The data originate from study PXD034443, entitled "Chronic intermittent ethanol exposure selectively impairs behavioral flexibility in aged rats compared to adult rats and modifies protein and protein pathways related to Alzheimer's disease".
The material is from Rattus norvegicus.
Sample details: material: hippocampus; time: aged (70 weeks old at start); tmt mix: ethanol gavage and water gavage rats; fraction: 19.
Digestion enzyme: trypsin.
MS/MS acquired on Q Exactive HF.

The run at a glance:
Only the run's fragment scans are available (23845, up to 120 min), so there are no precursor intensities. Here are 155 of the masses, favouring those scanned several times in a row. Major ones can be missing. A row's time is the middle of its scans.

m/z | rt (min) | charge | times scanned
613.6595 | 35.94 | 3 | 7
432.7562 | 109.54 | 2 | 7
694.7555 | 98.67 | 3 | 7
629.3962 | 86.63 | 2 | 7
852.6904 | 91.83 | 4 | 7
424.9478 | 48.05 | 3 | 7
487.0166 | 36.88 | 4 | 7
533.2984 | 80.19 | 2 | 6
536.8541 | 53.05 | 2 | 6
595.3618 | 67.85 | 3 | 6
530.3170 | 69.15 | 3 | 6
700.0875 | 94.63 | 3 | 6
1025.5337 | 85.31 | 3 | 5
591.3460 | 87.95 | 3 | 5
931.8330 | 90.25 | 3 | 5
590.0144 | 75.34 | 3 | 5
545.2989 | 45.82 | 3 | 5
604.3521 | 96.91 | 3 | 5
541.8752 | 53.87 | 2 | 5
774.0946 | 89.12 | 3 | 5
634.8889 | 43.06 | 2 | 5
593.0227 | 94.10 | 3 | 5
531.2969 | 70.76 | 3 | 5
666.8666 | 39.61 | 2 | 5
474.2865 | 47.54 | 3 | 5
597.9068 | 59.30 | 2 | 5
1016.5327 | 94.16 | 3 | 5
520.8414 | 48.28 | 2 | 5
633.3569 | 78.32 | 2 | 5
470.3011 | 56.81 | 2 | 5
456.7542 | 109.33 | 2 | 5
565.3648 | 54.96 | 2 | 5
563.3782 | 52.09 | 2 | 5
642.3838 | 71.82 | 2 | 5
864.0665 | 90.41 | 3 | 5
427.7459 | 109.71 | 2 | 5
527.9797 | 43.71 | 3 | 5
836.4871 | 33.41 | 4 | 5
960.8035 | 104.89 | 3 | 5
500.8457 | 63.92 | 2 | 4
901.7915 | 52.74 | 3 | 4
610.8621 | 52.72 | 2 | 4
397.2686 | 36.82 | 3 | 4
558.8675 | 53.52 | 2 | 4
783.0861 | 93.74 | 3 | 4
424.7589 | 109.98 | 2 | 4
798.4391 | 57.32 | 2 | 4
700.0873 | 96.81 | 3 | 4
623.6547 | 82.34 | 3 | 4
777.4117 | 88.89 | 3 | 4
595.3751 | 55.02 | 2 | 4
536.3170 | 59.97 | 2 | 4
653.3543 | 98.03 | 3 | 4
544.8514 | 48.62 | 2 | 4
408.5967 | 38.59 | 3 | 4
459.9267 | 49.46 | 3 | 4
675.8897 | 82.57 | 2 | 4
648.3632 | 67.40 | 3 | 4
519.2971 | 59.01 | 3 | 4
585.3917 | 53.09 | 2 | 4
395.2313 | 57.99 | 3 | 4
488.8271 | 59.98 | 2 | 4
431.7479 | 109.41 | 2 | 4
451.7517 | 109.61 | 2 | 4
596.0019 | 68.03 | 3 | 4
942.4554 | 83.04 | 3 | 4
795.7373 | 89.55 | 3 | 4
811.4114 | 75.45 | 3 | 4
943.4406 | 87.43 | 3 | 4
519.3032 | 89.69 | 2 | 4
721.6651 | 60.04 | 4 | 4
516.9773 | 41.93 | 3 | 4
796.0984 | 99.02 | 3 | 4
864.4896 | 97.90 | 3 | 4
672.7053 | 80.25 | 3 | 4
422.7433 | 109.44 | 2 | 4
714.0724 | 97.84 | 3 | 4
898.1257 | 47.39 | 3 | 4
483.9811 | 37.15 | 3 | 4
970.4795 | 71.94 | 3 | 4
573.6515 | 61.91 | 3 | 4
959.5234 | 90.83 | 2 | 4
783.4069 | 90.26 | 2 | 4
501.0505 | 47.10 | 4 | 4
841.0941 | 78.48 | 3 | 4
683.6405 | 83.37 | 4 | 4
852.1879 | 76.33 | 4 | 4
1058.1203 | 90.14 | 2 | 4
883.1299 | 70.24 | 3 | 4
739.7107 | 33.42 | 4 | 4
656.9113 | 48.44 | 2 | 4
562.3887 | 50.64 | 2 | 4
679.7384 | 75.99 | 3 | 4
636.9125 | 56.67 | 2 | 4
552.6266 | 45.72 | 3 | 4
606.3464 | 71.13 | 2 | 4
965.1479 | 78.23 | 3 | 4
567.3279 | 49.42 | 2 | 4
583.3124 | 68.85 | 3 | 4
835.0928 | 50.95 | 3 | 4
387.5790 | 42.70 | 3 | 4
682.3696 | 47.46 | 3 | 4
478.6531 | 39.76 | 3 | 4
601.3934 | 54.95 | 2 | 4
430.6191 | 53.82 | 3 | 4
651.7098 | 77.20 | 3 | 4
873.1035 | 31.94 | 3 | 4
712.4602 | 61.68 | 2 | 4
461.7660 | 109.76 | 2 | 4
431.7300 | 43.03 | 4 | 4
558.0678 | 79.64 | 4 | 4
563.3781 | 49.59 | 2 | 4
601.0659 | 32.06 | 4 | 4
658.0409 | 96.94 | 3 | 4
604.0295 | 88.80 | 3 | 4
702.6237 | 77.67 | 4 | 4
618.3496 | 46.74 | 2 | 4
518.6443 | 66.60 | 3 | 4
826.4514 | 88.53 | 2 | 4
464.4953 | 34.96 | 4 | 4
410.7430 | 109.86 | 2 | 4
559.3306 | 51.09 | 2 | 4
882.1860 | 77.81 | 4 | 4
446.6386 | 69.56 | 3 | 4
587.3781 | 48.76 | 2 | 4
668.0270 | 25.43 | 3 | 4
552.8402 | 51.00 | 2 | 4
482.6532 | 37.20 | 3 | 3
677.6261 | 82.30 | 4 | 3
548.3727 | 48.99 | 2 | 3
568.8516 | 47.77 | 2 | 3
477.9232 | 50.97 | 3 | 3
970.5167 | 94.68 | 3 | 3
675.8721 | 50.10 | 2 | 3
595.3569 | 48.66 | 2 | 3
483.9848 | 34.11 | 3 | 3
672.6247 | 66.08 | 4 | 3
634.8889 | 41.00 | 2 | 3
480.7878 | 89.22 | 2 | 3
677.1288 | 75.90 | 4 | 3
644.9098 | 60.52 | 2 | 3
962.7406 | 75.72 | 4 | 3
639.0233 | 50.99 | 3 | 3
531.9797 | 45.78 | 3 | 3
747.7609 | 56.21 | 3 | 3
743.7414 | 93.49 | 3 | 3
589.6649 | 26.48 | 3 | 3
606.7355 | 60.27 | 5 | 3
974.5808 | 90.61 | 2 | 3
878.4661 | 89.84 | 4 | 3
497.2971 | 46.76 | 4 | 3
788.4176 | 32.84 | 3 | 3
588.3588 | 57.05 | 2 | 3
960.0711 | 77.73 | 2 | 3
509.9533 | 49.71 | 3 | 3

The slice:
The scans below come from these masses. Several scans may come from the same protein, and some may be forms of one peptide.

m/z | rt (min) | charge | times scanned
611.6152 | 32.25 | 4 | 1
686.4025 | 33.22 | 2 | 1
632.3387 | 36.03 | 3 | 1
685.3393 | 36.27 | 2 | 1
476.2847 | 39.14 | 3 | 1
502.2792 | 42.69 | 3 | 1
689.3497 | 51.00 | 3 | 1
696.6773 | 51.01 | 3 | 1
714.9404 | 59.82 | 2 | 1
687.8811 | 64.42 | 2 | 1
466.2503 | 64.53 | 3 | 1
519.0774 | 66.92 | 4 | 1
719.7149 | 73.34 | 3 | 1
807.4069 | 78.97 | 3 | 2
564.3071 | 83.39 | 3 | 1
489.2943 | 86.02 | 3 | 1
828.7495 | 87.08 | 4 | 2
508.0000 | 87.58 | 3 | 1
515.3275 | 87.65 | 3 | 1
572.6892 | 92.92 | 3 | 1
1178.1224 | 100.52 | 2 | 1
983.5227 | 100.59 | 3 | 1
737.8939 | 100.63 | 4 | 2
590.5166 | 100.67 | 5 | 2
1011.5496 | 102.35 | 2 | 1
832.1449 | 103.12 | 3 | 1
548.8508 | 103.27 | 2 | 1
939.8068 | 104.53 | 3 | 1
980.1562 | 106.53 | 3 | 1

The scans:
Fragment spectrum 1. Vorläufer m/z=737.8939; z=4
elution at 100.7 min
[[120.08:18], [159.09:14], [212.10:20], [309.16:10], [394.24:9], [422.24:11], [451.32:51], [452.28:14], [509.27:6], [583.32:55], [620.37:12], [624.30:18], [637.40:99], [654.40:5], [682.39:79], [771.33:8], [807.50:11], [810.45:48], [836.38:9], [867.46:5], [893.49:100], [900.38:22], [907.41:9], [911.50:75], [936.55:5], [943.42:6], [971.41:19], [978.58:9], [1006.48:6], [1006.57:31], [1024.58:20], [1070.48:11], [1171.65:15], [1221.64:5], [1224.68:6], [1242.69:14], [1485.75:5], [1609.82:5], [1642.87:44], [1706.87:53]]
Peak identities:
893.49	b5-H2O
637.40	y2
682.39	b3
911.50	b5
583.32	b2
1706.87	y12
451.32	y1
810.45	b4
1642.87	y12-CH4SO
1006.57	b6-H2O
1024.58	b6
212.10	int. PN
120.08	imm(F)
624.30	int. PPNISD
1171.65	b7
1242.69	b8
159.09	imm(W)
452.28	b1
620.37	y2-NH3
422.24	int. PPNI
807.50	y4
309.16	int. PPN
1224.68	b8-H2O
509.27	int. PPNIS
1221.64	y8-CH4SO
654.40	a3
1609.82	y11
936.55	y5
Peptide call: (tmtpro)-FMVQTIFAPPNISDM(ox)EAVWK(tmtpro)
Confidence: 0.99
From: Vesicle-associated membrane protein-associated protein A (Vapa, Q9Z270)

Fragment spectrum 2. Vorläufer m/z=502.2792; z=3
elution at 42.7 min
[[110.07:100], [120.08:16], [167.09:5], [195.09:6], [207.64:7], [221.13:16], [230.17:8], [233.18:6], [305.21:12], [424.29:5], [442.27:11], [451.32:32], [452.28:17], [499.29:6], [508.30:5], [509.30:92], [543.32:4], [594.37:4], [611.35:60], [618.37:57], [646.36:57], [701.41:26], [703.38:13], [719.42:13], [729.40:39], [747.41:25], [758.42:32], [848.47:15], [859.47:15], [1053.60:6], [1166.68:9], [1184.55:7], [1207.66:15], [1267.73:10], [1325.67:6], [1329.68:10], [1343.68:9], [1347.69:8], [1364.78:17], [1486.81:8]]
Peak identities:
110.07	imm(H)
509.30	b2
611.35	y2
618.37	a3
646.36	b3
729.40	b4-H2O
451.32	y1
758.42	y3
747.41	b4
452.28	b1
120.08	imm(F)
859.47	y4
719.42	a4
305.21	cleaved tag
195.09	int. GH
424.29	a1
167.09	int. GH-CO
Peptide call: (tmtpro)-FGHTFC(cam)K(tmtpro)
Confidence: 0.99
From: Purine rich element binding protein A (Pura, A0A8I5YBE8)

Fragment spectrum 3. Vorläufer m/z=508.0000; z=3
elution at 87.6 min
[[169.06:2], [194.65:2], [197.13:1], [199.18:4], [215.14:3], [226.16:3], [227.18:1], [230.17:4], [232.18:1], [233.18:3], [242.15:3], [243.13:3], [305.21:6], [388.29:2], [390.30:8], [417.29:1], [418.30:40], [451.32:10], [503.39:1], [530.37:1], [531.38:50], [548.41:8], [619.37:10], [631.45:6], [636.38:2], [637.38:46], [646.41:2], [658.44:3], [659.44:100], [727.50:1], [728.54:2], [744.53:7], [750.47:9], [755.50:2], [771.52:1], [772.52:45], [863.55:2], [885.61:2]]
Peak identities:
659.44	b3
531.38	b2
637.38	y3
772.52	b4
418.30	b1
451.32	y1
619.37	y3-H2O
750.47	y4
390.30	a1
744.53	a4
305.21	cleaved tag
631.45	a3
199.18	int. LI-CO
226.16	y1 2+
242.15	int. IQ
215.14	int. IE-CO
243.13	int. IE
755.50	b4-NH3
863.55	y5
885.61	b5
503.39	a2
227.18	int. LI
Peptide call: (tmtpro)-IIQLIEGK(tmtpro)
Confidence: 0.99
From: 3'(2'),5'-bisphosphate nucleotidase 1 (Bpnt1, Q9Z1N4)

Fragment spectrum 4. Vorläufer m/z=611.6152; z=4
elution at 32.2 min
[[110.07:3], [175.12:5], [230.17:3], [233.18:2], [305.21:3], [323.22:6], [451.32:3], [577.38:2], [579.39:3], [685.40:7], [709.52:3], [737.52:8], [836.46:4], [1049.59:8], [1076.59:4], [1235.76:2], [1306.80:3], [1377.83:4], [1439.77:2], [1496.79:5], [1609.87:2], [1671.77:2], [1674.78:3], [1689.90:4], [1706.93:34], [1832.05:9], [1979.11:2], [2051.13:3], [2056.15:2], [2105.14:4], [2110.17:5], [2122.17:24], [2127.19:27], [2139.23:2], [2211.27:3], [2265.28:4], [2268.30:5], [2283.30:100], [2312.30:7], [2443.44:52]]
Peak identities:
2443.44	parent
1706.93	y17
1049.59	y9-NH3
737.52	b1
685.40	y6
1496.79	y15
175.12	y1
1377.83	b9
1689.90	y17-NH3
1306.80	b8
709.52	a1
305.21	cleaved tag
1235.76	b7
1609.87	y16
1439.77	y14
Peptide call: (tmtpro)-K(tmtpro)PLGSGSAAPQRPIATQR
Confidence: 0.99
From: Microtubule-associated protein RP/EB family member 1 (Mapre1, Q66HR2)

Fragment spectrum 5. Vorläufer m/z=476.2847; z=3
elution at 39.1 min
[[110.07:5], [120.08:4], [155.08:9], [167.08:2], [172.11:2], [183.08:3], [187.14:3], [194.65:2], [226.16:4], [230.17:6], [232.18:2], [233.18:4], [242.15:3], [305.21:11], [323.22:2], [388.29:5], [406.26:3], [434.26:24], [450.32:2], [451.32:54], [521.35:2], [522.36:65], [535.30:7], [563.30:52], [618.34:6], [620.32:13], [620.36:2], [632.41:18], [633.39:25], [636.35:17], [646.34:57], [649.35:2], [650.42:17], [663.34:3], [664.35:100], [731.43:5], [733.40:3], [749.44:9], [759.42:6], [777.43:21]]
Peak identities:
664.35	b3
522.36	y2
646.34	b3-H2O
451.32	y1
563.30	b2
633.39	y3-NH3
434.26	b1
777.43	b4
632.41	y3-H2O
650.42	y3
636.35	a3
305.21	cleaved tag
749.44	a4
535.30	a2
759.42	b4-H2O
226.16	y1 2+
406.26	a1
242.15	int. LQ
Peptide call: (tmtpro)-EETLQAK(tmtpro)
Confidence: 0.99
From: Nitric oxide synthase 1 (Nos1, P29476)

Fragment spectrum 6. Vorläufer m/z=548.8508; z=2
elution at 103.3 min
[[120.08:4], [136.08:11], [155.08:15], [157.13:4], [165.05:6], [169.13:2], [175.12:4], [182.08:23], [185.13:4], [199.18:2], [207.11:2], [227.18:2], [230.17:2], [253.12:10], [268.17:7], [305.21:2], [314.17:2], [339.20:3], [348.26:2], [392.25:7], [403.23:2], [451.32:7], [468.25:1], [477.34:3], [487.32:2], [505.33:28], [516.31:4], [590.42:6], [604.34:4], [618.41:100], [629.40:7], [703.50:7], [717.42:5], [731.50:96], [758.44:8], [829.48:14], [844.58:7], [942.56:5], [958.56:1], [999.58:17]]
Peak identities:
618.41	b3
731.50	b4
505.33	b2
182.08	y1
136.08	imm(Y)
253.12	y2
844.58	b5
392.25	b1
703.50	a4
590.42	a3
157.13	int. LA-CO
185.13	int. LA
477.34	a2
487.32	b2-H2O
227.18	int. LL
305.21	cleaved tag
199.18	int. LL-CO
Peptide call: (tmtpro)-SLLLLAY
Confidence: 0.99
From: Clathrin interactor 1 (Clint1, A0A0G2JW94)

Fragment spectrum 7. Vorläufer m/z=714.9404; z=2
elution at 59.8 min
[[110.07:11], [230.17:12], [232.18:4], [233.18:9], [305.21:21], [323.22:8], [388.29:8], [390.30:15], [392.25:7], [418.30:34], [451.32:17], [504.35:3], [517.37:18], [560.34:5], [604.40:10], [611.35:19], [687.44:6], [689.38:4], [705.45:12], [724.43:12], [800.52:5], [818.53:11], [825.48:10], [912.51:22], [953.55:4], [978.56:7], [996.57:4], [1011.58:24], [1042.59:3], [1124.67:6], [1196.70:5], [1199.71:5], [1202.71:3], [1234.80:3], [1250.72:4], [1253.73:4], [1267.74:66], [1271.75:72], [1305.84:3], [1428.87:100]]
Peak identities:
1428.87	parent
418.30	b1
1011.58	y6
912.51	y5
305.21	cleaved tag
611.35	y2
517.37	b2
451.32	y1
390.30	a1
724.43	y3
705.45	b4
818.53	b5
825.48	y4
604.40	b3
978.56	b6
687.44	b4-H2O
800.52	b5-H2O
Peptide call: (tmtpro)-IVSTLC(cam)K(tmtpro)
Confidence: 0.99
From: Atypical kinase COQ8A, mitochondrial (Coq8a, Q5BJQ0)

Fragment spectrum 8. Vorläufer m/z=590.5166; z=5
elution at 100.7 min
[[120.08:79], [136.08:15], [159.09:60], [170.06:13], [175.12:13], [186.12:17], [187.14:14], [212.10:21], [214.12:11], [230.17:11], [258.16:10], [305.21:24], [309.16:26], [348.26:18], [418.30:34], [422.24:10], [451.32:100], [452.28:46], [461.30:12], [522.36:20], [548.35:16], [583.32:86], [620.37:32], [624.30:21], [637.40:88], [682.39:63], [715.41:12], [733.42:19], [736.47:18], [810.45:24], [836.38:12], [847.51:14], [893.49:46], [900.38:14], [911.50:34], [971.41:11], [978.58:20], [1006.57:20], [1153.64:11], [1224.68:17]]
Same neutral mass as scan 1, at another charge and at about the same time. The peaks in common include scan 1's b1, b2, b3, b4, b5, y1 and y2.
Peak identities:
451.32	y1
637.40	y2
583.32	b2
120.08	imm(F)
682.39	b3
159.09	imm(W)
893.49	b5-H2O
452.28	b1
911.50	b5
620.37	y2-NH3
309.16	int. PPN
810.45	b4
305.21	cleaved tag
624.30	int. PPNISD
212.10	int. PN
1006.57	b6-H2O
736.47	y3
1224.68	b8-H2O
1153.64	b7-H2O
422.24	int. PPNI
Peptide call: (tmtpro)-FMVQTIFAPPNISDM(ox)EAVWK(tmtpro)
Confidence: 0.90
From: Vesicle-associated membrane protein-associated protein A (Vapa, Q9Z270)

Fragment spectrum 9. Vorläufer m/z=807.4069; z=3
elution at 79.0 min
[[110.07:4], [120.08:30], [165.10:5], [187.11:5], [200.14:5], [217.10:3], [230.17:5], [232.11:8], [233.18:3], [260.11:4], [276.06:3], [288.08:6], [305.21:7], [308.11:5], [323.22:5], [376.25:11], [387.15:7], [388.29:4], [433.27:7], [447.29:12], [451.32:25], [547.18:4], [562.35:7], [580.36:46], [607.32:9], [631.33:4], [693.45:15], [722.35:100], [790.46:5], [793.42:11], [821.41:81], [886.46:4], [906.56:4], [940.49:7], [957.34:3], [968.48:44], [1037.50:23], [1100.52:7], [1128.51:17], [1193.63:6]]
Peak identities:
722.35	b4
821.41	b5
580.36	y2
968.48	b6
120.08	imm(F)
451.32	y1
1128.51	b7
693.45	y3
447.29	b2
793.42	a5
376.25	b1
607.32	b3
232.11	int. C(cam)V-CO
1100.52	a7
940.49	a6
562.35	y2-H2O
305.21	cleaved tag
387.15	int. VGDD
1193.63	y8
288.08	int. GDD
790.46	y4-NH3
308.11	int. FC(cam)
260.11	int. C(cam)V
906.56	y5
276.06	int. C(cam)D
Peptide call: (tmtpro)-AAC(cam)DVFC(cam)VGDDVNIEK(tmtpro)
Confidence: 0.99
From: Nitric oxide synthase 1 (Nos1, P29476)

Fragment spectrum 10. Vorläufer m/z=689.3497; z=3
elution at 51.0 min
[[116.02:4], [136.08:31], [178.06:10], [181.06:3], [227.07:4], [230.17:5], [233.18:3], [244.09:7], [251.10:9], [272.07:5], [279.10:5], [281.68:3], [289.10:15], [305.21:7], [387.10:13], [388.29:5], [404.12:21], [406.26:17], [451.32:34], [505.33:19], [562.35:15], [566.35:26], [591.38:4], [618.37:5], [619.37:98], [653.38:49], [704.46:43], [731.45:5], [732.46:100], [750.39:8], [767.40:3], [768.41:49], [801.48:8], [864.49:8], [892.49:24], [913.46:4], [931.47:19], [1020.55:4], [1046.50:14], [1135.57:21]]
Peak identities:
732.46	b5
619.37	b4
653.38	y3
768.41	y4
704.46	a5
451.32	y1
136.08	imm(Y)
566.35	y2
892.49	b6
404.12	int. C(cam)QD
1135.57	b8
505.33	b2
931.47	y5
406.26	b1
289.10	int. C(cam)Q
562.35	b3
1046.50	y6
251.10	int. DY-CO
864.49	a6
750.39	y4-H2O
305.21	cleaved tag
244.09	int. QD
279.10	int. DY
591.38	a4
1020.55	b7
913.46	y5-H2O
Peptide call: (tmtpro)-TVGGIC(cam)QDYDSDK(tmtpro)
Confidence: 0.99
From: Copine-6 (Cpne6, A6KH05)

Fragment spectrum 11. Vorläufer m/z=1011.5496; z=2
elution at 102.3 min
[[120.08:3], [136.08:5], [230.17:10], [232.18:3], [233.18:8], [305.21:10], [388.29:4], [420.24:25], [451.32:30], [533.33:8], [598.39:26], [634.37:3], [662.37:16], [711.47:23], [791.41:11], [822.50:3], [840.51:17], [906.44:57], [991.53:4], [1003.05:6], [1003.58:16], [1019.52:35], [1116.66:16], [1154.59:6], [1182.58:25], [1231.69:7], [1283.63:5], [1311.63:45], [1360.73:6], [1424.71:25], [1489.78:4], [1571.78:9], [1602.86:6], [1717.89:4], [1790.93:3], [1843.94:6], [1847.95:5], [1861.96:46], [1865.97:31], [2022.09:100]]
Peak identities:
2022.09	parent
906.44	b5
1311.63	b8
1019.52	b6
451.32	y1
598.39	y2
1182.58	b7
420.24	b1
1424.71	b9
711.47	y3
840.51	y4
1116.66	y6
662.37	b3
1003.58	y5
791.41	b4
305.21	cleaved tag
1571.78	b10
533.33	b2
1231.69	y7
1003.05	parent-NH3 2+
1602.86	y10
1360.73	y8
1154.59	a7
136.08	imm(Y)
1283.63	a8
1489.78	y9
991.53	a6
120.08	imm(F)
634.37	a3
822.50	y4-H2O
Peptide call: (tmtpro)-DLEEDLYELFK(tmtpro)
Confidence: 0.99
From: Phosphatidylinositol 4-kinase type 2-alpha (Pi4k2a, Q99M64)

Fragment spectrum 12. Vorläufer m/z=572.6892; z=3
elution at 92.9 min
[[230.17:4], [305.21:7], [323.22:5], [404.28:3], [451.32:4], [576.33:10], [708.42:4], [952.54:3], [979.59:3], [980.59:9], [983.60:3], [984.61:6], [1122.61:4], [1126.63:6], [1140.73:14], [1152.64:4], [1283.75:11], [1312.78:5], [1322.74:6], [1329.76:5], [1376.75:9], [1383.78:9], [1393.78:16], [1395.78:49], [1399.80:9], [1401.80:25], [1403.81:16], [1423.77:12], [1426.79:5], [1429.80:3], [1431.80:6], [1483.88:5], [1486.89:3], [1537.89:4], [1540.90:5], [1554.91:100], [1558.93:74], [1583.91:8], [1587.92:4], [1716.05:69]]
Peak identities: no assignments
Peptide call: unknown

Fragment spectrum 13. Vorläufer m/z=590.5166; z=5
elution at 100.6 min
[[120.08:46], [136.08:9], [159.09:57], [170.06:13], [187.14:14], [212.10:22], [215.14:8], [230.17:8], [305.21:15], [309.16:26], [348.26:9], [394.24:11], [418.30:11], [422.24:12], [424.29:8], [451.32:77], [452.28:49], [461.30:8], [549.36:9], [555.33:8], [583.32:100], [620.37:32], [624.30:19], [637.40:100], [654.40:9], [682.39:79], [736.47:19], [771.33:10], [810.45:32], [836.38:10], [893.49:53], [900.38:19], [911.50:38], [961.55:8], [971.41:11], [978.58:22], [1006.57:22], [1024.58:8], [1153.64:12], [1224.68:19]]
Same precursor as scan 8 and at about the same time. Shared peaks include that scan's b1, b2, b3, b4, b5, y1, y2 and y3.
Peak identities:
637.40	y2
583.32	b2
682.39	b3
451.32	y1
159.09	imm(W)
893.49	b5-H2O
452.28	b1
120.08	imm(F)
911.50	b5
810.45	b4
620.37	y2-NH3
309.16	int. PPN
212.10	int. PN
1006.57	b6-H2O
736.47	y3
624.30	int. PPNISD
1224.68	b8-H2O
305.21	cleaved tag
187.14	int. TI-CO
422.24	int. PPNI
1153.64	b7-H2O
654.40	a3
424.29	a1
215.14	int. TI
555.33	a2
1024.58	b6
Peptide call: (tmtpro)-FMVQTIFAPPNISDM(ox)EAVWK(tmtpro)
Confidence: 0.90
From: Vesicle-associated membrane protein-associated protein A (Vapa, Q9Z270)

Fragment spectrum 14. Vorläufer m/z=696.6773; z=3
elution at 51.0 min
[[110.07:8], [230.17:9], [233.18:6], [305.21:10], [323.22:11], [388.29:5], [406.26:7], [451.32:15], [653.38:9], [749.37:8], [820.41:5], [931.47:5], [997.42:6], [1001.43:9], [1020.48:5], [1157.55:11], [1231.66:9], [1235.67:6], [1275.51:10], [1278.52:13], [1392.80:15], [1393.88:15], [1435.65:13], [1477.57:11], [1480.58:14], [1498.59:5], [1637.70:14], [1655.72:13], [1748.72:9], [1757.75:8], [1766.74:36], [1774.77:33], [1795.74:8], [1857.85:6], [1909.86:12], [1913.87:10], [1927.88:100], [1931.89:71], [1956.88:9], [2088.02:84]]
Peak identities:
2088.02	parent
451.32	y1
1637.70	b12
1435.65	b10
1157.55	b8
305.21	cleaved tag
653.38	y3
406.26	b1
931.47	y5
Peptide call: (tmtpro)-TVGGIC(cam)QDYDSDK(tmtpro) plus a sodium ion in place of a proton (+21.982 Da), site not determined
Confidence: 0.40
From: Copine-6 (Cpne6, A6KH05), if the peptide is right

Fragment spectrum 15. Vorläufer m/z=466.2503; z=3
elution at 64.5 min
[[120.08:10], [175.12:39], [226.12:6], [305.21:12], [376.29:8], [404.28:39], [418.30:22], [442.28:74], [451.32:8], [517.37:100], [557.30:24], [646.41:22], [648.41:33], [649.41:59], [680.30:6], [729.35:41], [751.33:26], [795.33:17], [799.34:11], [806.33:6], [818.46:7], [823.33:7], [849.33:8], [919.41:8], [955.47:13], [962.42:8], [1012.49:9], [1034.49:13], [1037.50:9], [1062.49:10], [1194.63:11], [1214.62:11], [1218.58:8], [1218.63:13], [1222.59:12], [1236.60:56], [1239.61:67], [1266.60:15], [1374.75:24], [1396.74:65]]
Peak identities:
442.28	y4
1396.74	parent
175.12	y1
751.33	y7
557.30	y5
646.41	b3
418.30	b1
955.47	b6
305.21	cleaved tag
1012.49	b7
962.42	y9-NH3
849.33	y8-NH3
Peptide call: (tmtpro)-LLDGDDGPLR plus a sodium ion in place of a proton (+21.982 Da), site not determined
Confidence: 0.90
From: Copine-6 (Cpne6, A6KH05)

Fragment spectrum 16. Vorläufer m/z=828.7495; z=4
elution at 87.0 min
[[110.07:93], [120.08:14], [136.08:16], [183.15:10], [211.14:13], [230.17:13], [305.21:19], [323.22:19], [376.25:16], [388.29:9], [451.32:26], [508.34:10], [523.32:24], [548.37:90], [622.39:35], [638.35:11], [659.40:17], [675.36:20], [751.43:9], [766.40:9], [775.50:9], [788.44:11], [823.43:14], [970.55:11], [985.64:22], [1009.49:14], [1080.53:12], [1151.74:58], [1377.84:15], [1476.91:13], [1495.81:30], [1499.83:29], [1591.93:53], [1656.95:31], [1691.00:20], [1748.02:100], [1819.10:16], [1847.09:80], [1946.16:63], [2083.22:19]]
Peak identities:
1748.02	b11
110.07	imm(H)
548.37	y2
1847.09	b12
1946.16	b13
1151.74	b5
1591.93	b9
622.39	b3
451.32	y1
523.32	b2
985.64	y6
1691.00	b10
305.21	cleaved tag
2083.22	b14
659.40	y3-NH3
1819.10	a12
376.25	b1
1377.84	b7
120.08	imm(F)
211.14	int. PL
1476.91	b8
970.55	int. PK(tmtpro)PEVD
183.15	int. PL-CO
775.50	y4
Peptide call: (tmtpro)-AFVPK(tmtpro)PEVDVGVVHLMPLVQPK(tmtpro)
Confidence: 0.99
From: Dimethyladenosine transferase 1, mitochondrial (Tfb1m, Q811P6)

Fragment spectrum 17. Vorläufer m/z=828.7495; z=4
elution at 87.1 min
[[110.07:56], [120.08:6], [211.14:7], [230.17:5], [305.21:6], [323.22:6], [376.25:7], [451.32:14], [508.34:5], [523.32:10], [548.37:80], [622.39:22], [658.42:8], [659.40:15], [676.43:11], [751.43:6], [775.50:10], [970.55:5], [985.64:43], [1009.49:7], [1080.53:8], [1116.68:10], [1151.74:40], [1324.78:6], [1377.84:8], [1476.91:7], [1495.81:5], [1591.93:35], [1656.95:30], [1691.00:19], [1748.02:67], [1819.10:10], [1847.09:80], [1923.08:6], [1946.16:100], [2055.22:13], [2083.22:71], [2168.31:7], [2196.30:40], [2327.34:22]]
Same precursor as scan 16 and at about the same time. The peaks in common include that scan's b11, b12, b13, b14, y1, y2, y4 and y6.
Peak identities:
1946.16	b13
548.37	y2
1847.09	b12
2083.22	b14
1748.02	b11
110.07	imm(H)
985.64	y6
1151.74	b5
2196.30	b15
1591.93	b9
2327.34	b16
622.39	b3
1691.00	b10
659.40	y3-NH3
451.32	y1
2055.22	a14
676.43	y3
523.32	b2
1116.68	y7
1819.10	a12
775.50	y4
658.42	y3-H2O
1377.84	b7
1476.91	b8
2168.31	a15
376.25	b1
211.14	int. PL
305.21	cleaved tag
120.08	imm(F)
970.55	int. PK(tmtpro)PEVD
Peptide call: (tmtpro)-AFVPK(tmtpro)PEVDVGVVHLMPLVQPK(tmtpro)
Confidence: 0.99
From: Dimethyladenosine transferase 1, mitochondrial (Tfb1m, Q811P6)

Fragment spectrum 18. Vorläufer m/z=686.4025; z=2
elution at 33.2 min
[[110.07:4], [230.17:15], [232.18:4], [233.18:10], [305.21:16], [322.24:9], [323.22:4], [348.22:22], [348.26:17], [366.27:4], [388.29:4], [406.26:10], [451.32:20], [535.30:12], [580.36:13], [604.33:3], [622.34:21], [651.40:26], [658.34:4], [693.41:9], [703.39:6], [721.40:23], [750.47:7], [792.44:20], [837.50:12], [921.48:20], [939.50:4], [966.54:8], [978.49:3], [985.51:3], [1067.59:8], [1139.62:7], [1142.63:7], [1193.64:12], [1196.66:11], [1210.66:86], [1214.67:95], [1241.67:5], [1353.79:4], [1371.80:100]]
Peak identities:
1371.80	parent
651.40	y3
721.40	b4
622.34	b3
921.48	b6
792.44	b5
451.32	y1
305.21	cleaved tag
580.36	y2
837.50	y5
535.30	b2
406.26	b1
693.41	a4
966.54	y6
750.47	y4
703.39	b4-H2O
604.33	b3-H2O
Peptide call: (tmtpro)-TESVAEK(tmtpro)
Confidence: 0.99
From: Plexin-A1 (Plxna1, A0A8I6AGW9)

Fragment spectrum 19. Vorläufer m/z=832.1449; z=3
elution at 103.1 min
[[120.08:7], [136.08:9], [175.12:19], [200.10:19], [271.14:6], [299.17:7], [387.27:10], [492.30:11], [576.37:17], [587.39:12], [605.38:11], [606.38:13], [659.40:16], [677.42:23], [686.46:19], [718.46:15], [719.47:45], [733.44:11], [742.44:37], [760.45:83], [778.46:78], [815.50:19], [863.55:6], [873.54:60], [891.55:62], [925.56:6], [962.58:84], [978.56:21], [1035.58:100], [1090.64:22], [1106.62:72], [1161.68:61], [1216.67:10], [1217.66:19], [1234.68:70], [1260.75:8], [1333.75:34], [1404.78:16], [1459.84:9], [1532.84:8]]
Peak identities:
1035.58	y9
962.58	b7
760.45	b5-H2O
778.46	b5
1106.62	y10
1234.68	y11
891.55	b6
1161.68	b9
873.54	b6-H2O
1333.75	y12
677.42	b4
1090.64	b8
978.56	y8
815.50	y7
1217.66	y11-NH3
175.12	y1
686.46	y6
200.10	int. AQ
576.37	b3
1404.78	y13
659.40	b4-H2O
587.39	y5
1216.67	y11-H2O
387.27	y3
136.08	imm(Y)
1459.84	b12
1260.75	b10
1532.84	y14
299.17	int. QAV
271.14	int. AQA
863.55	a6
Peptide call: (tmtpro)-TGLTTLAQAVQAGYEVTVLVR
Confidence: 0.99
From: Flavin reductase (NADPH) (Blvrb, A0A8I5ZUN1)

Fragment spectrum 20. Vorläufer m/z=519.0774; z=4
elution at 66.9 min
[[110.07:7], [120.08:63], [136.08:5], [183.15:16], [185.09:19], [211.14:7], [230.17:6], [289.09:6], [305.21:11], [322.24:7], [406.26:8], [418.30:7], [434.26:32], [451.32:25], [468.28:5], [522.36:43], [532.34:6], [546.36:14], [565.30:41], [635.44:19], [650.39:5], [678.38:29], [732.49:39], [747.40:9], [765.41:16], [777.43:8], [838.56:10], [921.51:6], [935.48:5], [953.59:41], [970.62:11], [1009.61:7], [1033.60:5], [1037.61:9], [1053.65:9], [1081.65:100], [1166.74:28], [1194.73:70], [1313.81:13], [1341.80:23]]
Peak identities:
1081.65	b4
1194.73	b5
120.08	imm(F)
522.36	y2
953.59	b3
732.49	y4
1166.74	a5
451.32	y1
1341.80	b6
635.44	y3
183.15	int. PL-CO
1313.81	a6
305.21	cleaved tag
838.56	b2
1053.65	a4
406.26	b1
211.14	int. PL
Peptide call: (tmtpro)-TK(tmtpro)DQLFPLAK(tmtpro)
Confidence: 0.99
From: Nitric oxide synthase 1 (Nos1, P29476)

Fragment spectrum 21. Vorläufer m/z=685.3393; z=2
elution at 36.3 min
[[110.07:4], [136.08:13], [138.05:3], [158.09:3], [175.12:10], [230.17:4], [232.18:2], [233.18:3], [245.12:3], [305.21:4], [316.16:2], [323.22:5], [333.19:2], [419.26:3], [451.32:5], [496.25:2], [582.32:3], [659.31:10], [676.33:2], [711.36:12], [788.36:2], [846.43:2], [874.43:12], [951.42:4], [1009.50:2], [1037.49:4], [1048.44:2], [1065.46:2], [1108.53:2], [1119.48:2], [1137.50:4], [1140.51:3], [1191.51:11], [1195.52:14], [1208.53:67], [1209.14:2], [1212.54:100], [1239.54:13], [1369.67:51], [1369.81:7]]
Peak identities:
1369.67	parent
136.08	imm(Y)
874.43	b4
711.36	b3
659.31	y5
175.12	y1
1037.49	b5
305.21	cleaved tag
951.42	y7
419.26	b1
158.09	y1-NH3
245.12	y2-NH3
582.32	b2
1108.53	b6
788.36	y6
676.33	parent-H2O 2+
496.25	y4
846.43	a4
316.16	y3-NH3
333.19	y3
1009.50	a5
Peptide call: (tmtpro)-NYEYYASR
Confidence: 0.99
From: 3'(2'),5'-bisphosphate nucleotidase 1 (Bpnt1, Q9Z1N4)

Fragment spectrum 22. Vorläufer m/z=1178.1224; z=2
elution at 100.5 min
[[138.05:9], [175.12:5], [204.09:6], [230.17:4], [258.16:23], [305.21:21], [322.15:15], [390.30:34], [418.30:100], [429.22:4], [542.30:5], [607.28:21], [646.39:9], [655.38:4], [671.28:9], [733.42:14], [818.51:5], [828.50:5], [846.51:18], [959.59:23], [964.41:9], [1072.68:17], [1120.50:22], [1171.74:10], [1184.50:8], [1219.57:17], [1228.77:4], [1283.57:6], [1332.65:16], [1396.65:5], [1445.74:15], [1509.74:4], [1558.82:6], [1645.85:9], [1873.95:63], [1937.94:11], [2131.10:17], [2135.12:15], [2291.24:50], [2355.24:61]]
Peak identities:
418.30	b1
1873.95	y18-CH4SO
2355.24	parent
390.30	a1
258.16	y2-CH4SO
959.59	b6
1120.50	y11-CH4SO
305.21	cleaved tag
607.28	y5-CH4SO
846.51	b5
1072.68	b7
1219.57	y12-CH4SO
1332.65	y13-CH4SO
1445.74	y14-CH4SO
322.15	y2
733.42	b4
1937.94	y18
1171.74	b8
671.28	y5
646.39	b3
1645.85	y16-CH4SO
964.41	y9-CH4SO
1184.50	y11
1283.57	y12
1558.82	y15-CH4SO
542.30	int. PMSII
175.12	y1
818.51	a5
828.50	b5-H2O
1396.65	y13
429.22	int. PMSI
1509.74	y14
655.38	int. PMSIII
1228.77	b9
Peptide call: (tmtpro)-LPMSIIIVGVGNADFSDM(ox)R
Confidence: 0.99
From: Copine-6 (Cpne6, A6KH05)

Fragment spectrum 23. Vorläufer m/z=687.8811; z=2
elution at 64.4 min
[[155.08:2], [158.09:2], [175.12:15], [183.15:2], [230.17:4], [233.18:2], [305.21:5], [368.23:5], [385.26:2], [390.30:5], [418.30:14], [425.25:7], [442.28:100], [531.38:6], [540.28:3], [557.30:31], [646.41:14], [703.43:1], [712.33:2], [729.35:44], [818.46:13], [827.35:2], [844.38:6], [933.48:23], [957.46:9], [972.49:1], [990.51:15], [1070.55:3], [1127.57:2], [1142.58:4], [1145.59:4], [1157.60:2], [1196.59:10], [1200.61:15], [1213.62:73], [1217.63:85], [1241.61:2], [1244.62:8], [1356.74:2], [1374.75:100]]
Relative to scan 15, the neutral mass is about 21.98 Da lighter. Recurring here: scan 15's b1, b3, y1, y4 and y5. Shifted by that mass: scan 15's b6 to 933.48, b7 to 990.51, y7 to 729.35.
Peak identities:
442.28	y4
1374.75	parent
729.35	y7
557.30	y5
933.48	b6
175.12	y1
990.51	b7
646.41	b3
418.30	b1
818.46	b5
957.46	y9
425.25	y4-NH3
531.38	b2
844.38	y8
390.30	a1
305.21	cleaved tag
368.23	y3-NH3
540.28	y5-NH3
385.26	y3
158.09	y1-NH3
827.35	y8-NH3
712.33	y7-NH3
155.08	int. GP
703.43	b4
972.49	b7-H2O
Peptide call: (tmtpro)-LLDGDDGPLR
Confidence: 0.99
From: Copine-6 (Cpne6, A6KH05)

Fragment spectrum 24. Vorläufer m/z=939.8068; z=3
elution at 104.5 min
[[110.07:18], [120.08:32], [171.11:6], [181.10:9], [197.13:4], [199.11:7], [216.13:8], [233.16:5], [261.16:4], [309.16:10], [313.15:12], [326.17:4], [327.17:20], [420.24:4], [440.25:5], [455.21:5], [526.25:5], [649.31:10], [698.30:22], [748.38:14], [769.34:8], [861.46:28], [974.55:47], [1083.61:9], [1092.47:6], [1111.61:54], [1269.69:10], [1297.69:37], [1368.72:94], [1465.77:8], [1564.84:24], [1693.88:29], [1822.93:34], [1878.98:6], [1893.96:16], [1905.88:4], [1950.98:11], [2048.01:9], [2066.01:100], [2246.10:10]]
Peak identities:
2066.01	b16
1368.72	b9
1111.61	b7
974.55	b6
1297.69	b8
1822.93	b13
120.08	imm(F)
1693.88	b12
861.46	b5
1564.84	b11
327.17	int. PTQ
110.07	imm(H)
1893.96	b14
748.38	b4
313.15	y2
1950.98	b15
309.16	int. PTQ-H2O
1269.69	a8
649.31	b3
2246.10	b18-H2O
2048.01	b16-H2O
181.10	int. PT-H2O
1083.61	a7
1465.77	b10
199.11	int. PT
171.11	int. PT-CO
233.16	int. IF-CO
526.25	int. PVEEA
455.21	int. PVEE
440.25	int. PTQI
420.24	b1
326.17	int. PVE
197.13	int. PV
261.16	int. IF
Peptide call: (tmtpro)-DNDVLLHWAPVEEAGDPTQIFF
Confidence: 0.99
From: TBC1 domain family member 17 (Tbc1d17, A6JAS9)

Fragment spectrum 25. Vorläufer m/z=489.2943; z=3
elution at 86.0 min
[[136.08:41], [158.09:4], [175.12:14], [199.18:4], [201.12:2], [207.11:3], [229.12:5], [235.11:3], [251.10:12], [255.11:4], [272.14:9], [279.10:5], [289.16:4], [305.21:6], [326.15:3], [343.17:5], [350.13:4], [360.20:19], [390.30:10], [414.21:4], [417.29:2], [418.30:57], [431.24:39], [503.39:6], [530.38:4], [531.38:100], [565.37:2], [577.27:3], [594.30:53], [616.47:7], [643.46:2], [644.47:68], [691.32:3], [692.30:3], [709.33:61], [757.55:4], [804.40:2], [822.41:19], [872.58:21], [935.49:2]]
Peak identities:
531.38	b2
644.47	b3
709.33	y6
418.30	b1
594.30	y5
136.08	imm(Y)
431.24	y4
872.58	b5
360.20	y3
822.41	y7
175.12	y1
251.10	int. DY-CO
390.30	a1
272.14	y2-NH3
616.47	a3
503.39	a2
305.21	cleaved tag
229.12	int. LD
343.17	y3-NH3
279.10	int. DY
350.13	int. DYA
289.16	y2
757.55	b4
414.21	y4-NH3
158.09	y1-NH3
577.27	y5-NH3
692.30	y6-NH3
691.32	y6-H2O
235.11	int. YA
207.11	int. YA-CO
201.12	int. LD-CO
935.49	y8
804.40	y7-H2O
Peptide call: (tmtpro)-LLLLDYAANR
Confidence: 0.99
From: Plexin-A1 (Plxna1, A0A8I6AGW9)

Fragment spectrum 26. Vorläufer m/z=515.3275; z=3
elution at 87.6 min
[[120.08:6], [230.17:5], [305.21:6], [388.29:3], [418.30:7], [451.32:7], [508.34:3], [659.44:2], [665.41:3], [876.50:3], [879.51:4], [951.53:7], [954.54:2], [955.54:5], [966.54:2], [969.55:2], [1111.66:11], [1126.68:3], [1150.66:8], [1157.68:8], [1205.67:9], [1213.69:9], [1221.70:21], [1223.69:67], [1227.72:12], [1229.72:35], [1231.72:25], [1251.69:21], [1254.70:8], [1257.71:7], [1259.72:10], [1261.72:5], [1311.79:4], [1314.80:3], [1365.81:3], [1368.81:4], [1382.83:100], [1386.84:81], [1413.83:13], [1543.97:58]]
Peak identities:
1543.97	parent
451.32	y1
418.30	b1
305.21	cleaved tag
1126.68	y7
508.34	y2
659.44	b3
Peptide call: (tmtpro)-IIQLIEGK(tmtpro) with a sodium ion in place of a proton (+21.982 Da); the site is not settled
Confidence: 0.35
From: 3'(2'),5'-bisphosphate nucleotidase 1 (Bpnt1, Q9Z1N4), if the peptide is right

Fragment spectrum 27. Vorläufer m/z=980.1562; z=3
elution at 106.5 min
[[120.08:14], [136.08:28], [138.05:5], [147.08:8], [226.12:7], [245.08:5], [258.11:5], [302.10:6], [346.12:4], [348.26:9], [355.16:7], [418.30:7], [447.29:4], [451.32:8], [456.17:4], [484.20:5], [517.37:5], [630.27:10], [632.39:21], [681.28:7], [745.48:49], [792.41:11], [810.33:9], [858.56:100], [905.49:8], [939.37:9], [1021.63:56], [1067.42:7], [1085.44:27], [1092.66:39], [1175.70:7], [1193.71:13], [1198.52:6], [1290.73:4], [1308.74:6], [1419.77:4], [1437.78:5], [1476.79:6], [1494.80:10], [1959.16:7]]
Peak identities:
858.56	b5
1021.63	b6
745.48	b4
1092.66	b7
136.08	imm(Y)
1085.44	y10
632.39	b3
120.08	imm(F)
1193.71	b8
630.27	y5
1494.80	b11
147.08	y1
1175.70	b8-H2O
226.12	int. PQ
355.16	int. PQE
1067.42	y10-H2O
418.30	b1
1198.52	y11
1476.79	b11-H2O
1308.74	b9
302.10	int. DEG
1437.78	b10
258.11	y2-H2O
245.08	int. DE
484.20	int. PQEE
517.37	b2
456.17	int. PDEGG
1290.73	b9-H2O
1419.77	b10-H2O
346.12	int. TDE
Peptide call: (tmtpro)-IVDILYATDEGFVIPDEGGPQEEQ
Confidence: 0.99
From: Microtubule-associated protein RP/EB family member 1 (Mapre1, Q66HR2)

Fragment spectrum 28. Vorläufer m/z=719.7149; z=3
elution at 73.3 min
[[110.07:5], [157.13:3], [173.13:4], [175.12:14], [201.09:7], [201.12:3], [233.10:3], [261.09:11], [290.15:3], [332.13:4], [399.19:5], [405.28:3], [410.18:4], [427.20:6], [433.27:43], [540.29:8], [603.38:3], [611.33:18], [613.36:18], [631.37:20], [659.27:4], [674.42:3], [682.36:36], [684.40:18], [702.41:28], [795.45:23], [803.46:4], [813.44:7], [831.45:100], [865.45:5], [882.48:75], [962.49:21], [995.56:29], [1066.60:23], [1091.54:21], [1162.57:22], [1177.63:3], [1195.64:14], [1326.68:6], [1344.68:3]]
Peak identities:
831.45	b5
882.48	y8
433.27	b1
682.36	y6
995.56	y9
702.41	b4
1066.60	y10
795.45	y7
1162.57	b8
962.49	b6
1091.54	b7
631.37	b3
613.36	b3-H2O
684.40	b4-H2O
611.33	y5
1195.64	y11
175.12	y1
261.09	int. EM
540.29	y4
813.44	b5-H2O
201.09	int. AE
1326.68	y12
427.20	y3
399.19	int. PTAE
110.07	imm(H)
865.45	y8-NH3
803.46	a5
410.18	y3-NH3
332.13	int. AEM
659.27	int. PTAEME
173.13	int. IS-CO
1177.63	y11-H2O
290.15	y2
233.10	int. EM-CO
1344.68	b10-H2O
674.42	a4
201.12	int. IS
405.28	a1
603.38	a3
Peptide call: (tmtpro)-QPTAEMEAISLAALHDR
Confidence: 0.99
From: Phosphoribosylformylglycinamidine synthase (Pfas, D4AB17)

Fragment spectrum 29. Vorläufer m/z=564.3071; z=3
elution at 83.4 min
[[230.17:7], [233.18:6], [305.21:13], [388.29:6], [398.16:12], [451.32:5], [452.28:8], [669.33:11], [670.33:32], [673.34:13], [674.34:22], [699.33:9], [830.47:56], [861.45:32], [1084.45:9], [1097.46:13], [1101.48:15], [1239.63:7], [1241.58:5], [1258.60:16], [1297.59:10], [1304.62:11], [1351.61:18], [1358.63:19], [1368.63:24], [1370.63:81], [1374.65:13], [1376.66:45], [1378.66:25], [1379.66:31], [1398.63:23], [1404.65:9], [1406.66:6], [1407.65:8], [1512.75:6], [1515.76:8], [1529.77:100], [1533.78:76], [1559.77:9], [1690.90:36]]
Peak identities: no assignments
Peptide call: no reliable match

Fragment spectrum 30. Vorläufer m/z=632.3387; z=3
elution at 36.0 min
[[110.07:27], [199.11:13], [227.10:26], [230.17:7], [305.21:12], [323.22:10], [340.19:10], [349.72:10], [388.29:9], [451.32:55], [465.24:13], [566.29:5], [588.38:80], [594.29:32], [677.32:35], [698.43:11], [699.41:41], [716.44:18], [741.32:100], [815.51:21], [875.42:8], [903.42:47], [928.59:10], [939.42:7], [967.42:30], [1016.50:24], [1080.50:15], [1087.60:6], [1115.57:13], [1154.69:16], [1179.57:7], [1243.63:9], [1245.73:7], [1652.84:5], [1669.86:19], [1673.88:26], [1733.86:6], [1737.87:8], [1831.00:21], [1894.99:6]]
Peak identities:
741.32	b3
588.38	y2
451.32	y1
903.42	b5-CH4SO
699.41	y3-NH3
677.32	b3-CH4SO
594.29	b2
967.42	b5
110.07	imm(H)
227.10	int. PE
1016.50	b6-CH4SO
815.51	y4
716.44	y3
1154.69	y7
1080.50	b6
199.11	int. PE-CO
1115.57	b7-CH4SO
465.24	b1
305.21	cleaved tag
698.43	y3-H2O
340.19	int. PEL
928.59	y5
1243.63	b8-CH4SO
1179.57	b7
939.42	a5
1894.99	parent
566.29	a2
Peptide call: (tmtpro)-C(cam)EM(ox)PELVQHK(tmtpro)
Confidence: 0.99
From: Cytoskeleton-associated protein 5 (Ckap5, A0A8I6ALB1)

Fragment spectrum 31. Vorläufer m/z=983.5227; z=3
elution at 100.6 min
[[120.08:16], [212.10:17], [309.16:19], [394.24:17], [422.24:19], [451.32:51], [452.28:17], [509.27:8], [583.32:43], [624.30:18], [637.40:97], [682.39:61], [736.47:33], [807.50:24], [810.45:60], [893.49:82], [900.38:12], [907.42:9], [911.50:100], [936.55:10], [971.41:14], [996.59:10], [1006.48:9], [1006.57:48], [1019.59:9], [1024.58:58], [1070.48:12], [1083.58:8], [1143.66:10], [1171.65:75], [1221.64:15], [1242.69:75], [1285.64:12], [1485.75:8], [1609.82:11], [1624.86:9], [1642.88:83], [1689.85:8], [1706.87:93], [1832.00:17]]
Same neutral mass as scan 1, in a different charge state and at about the same time. The peaks in common include that scan's b7, b8, y1, y2, y4, y5, y11 and y12.
Peak identities:
911.50	b5
637.40	y2
1706.87	y12
1642.88	y12-CH4SO
893.49	b5-H2O
1171.65	b7
1242.69	b8
682.39	b3
810.45	b4
1024.58	b6
451.32	y1
1006.57	b6-H2O
583.32	b2
736.47	y3
807.50	y4
309.16	int. PPN
422.24	int. PPNI
624.30	int. PPNISD
452.28	b1
212.10	int. PN
120.08	imm(F)
1221.64	y8-CH4SO
1285.64	y8
1609.82	y11
996.59	a6
936.55	y5
1143.66	a7
1019.59	y6-CH4SO
1083.58	y6
1689.85	y12-NH3
509.27	int. PPNIS
Peptide call: (tmtpro)-FMVQTIFAPPNISDM(ox)EAVWK(tmtpro)
Confidence: 0.99
From: Vesicle-associated membrane protein-associated protein A (Vapa, Q9Z270)

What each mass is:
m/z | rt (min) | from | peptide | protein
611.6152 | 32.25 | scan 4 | (tmtpro)-K(tmtpro)PLGSGSAAPQRPIATQR | Mapre1
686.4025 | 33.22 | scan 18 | (tmtpro)-TESVAEK(tmtpro) | Plxna1
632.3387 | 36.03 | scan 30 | (tmtpro)-C(cam)EM(ox)PELVQHK(tmtpro) | Ckap5
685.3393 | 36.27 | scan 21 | (tmtpro)-NYEYYASR | Bpnt1
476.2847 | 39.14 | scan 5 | (tmtpro)-EETLQAK(tmtpro) | Nos1
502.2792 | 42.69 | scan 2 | (tmtpro)-FGHTFC(cam)K(tmtpro) | Pura
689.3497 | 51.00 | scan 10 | (tmtpro)-TVGGIC(cam)QDYDSDK(tmtpro) | Cpne6
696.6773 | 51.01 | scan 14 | (tmtpro)-TVGGIC(cam)QDYDSDK(tmtpro), carrying a sodium ion in place of a proton (+21.982 Da) at an undetermined site (only a guess) | Cpne6, if the peptide is right
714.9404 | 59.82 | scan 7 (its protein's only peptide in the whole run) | (tmtpro)-IVSTLC(cam)K(tmtpro) | Coq8a (rests on one peptide)
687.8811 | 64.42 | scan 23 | (tmtpro)-LLDGDDGPLR | Cpne6
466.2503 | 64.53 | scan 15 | (tmtpro)-LLDGDDGPLR, carrying a sodium ion in place of a proton (+21.982 Da) at an undetermined site | Cpne6
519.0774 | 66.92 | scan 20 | (tmtpro)-TK(tmtpro)DQLFPLAK(tmtpro) | Nos1
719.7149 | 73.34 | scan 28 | (tmtpro)-QPTAEMEAISLAALHDR | Pfas
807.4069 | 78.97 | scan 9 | (tmtpro)-AAC(cam)DVFC(cam)VGDDVNIEK(tmtpro) | Nos1
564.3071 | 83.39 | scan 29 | unknown | -
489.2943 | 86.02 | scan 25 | (tmtpro)-LLLLDYAANR | Plxna1
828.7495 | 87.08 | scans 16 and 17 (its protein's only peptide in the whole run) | (tmtpro)-AFVPK(tmtpro)PEVDVGVVHLMPLVQPK(tmtpro) | Tfb1m (rests on one peptide)
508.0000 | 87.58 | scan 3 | (tmtpro)-IIQLIEGK(tmtpro) | Bpnt1
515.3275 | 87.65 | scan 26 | (tmtpro)-IIQLIEGK(tmtpro) + a sodium ion in place of a proton (+21.982 Da) (site open) (only a guess) | Bpnt1, if the peptide is right
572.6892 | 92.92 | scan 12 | unknown | -
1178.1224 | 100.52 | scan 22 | (tmtpro)-LPMSIIIVGVGNADFSDM(ox)R | Cpne6
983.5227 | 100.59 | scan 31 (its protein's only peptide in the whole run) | (tmtpro)-FMVQTIFAPPNISDM(ox)EAVWK(tmtpro) | Vapa (rests on one peptide)
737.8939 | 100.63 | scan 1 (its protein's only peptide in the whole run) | (tmtpro)-FMVQTIFAPPNISDM(ox)EAVWK(tmtpro) | Vapa (rests on one peptide)
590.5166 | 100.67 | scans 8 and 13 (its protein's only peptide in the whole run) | (tmtpro)-FMVQTIFAPPNISDM(ox)EAVWK(tmtpro) | Vapa (rests on one peptide)
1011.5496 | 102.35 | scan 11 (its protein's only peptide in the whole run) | (tmtpro)-DLEEDLYELFK(tmtpro) | Pi4k2a (rests on one peptide)
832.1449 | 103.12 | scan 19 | (tmtpro)-TGLTTLAQAVQAGYEVTVLVR | Blvrb
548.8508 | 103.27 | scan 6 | (tmtpro)-SLLLLAY | Clint1
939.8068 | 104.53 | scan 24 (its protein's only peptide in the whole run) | (tmtpro)-DNDVLLHWAPVEEAGDPTQIFF | Tbc1d17 (rests on one peptide)
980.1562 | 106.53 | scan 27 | (tmtpro)-IVDILYATDEGFVIPDEGGPQEEQ | Mapre1

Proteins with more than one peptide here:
- Scans 3 and 21: 2 peptides of 3'(2'),5'-bisphosphate nucleotidase 1 (Bpnt1, Q9Z1N4). These scans cover residues 225-232 and 290-297 of its 308 residues. Scan 26 may belong here too.
- Scans 4 and 27: 2 peptides of Microtubule-associated protein RP/EB family member 1 (Mapre1, Q66HR2). These scans cover residues 151-168 and 242-265 of its 268 residues.
- Scans 5, 9 and 20: 3 peptides of Nitric oxide synthase 1 (Nos1, P29476). These scans cover residues 350-359, 937-952 and 1294-1300 of its 1429 residues.
- Scans 10, 15, 22 and 23: 3 peptides of Copine-6 (Cpne6, A6KH05). These scans cover residues 343-355 and 462-490 of its 557 residues. Scan 14 may belong here too.
- Scans 18 and 25: 2 peptides of Plexin-A1 (Plxna1, A0A8I6AGW9). These scans cover residues 216-225 and 1532-1538 of its 1995 residues.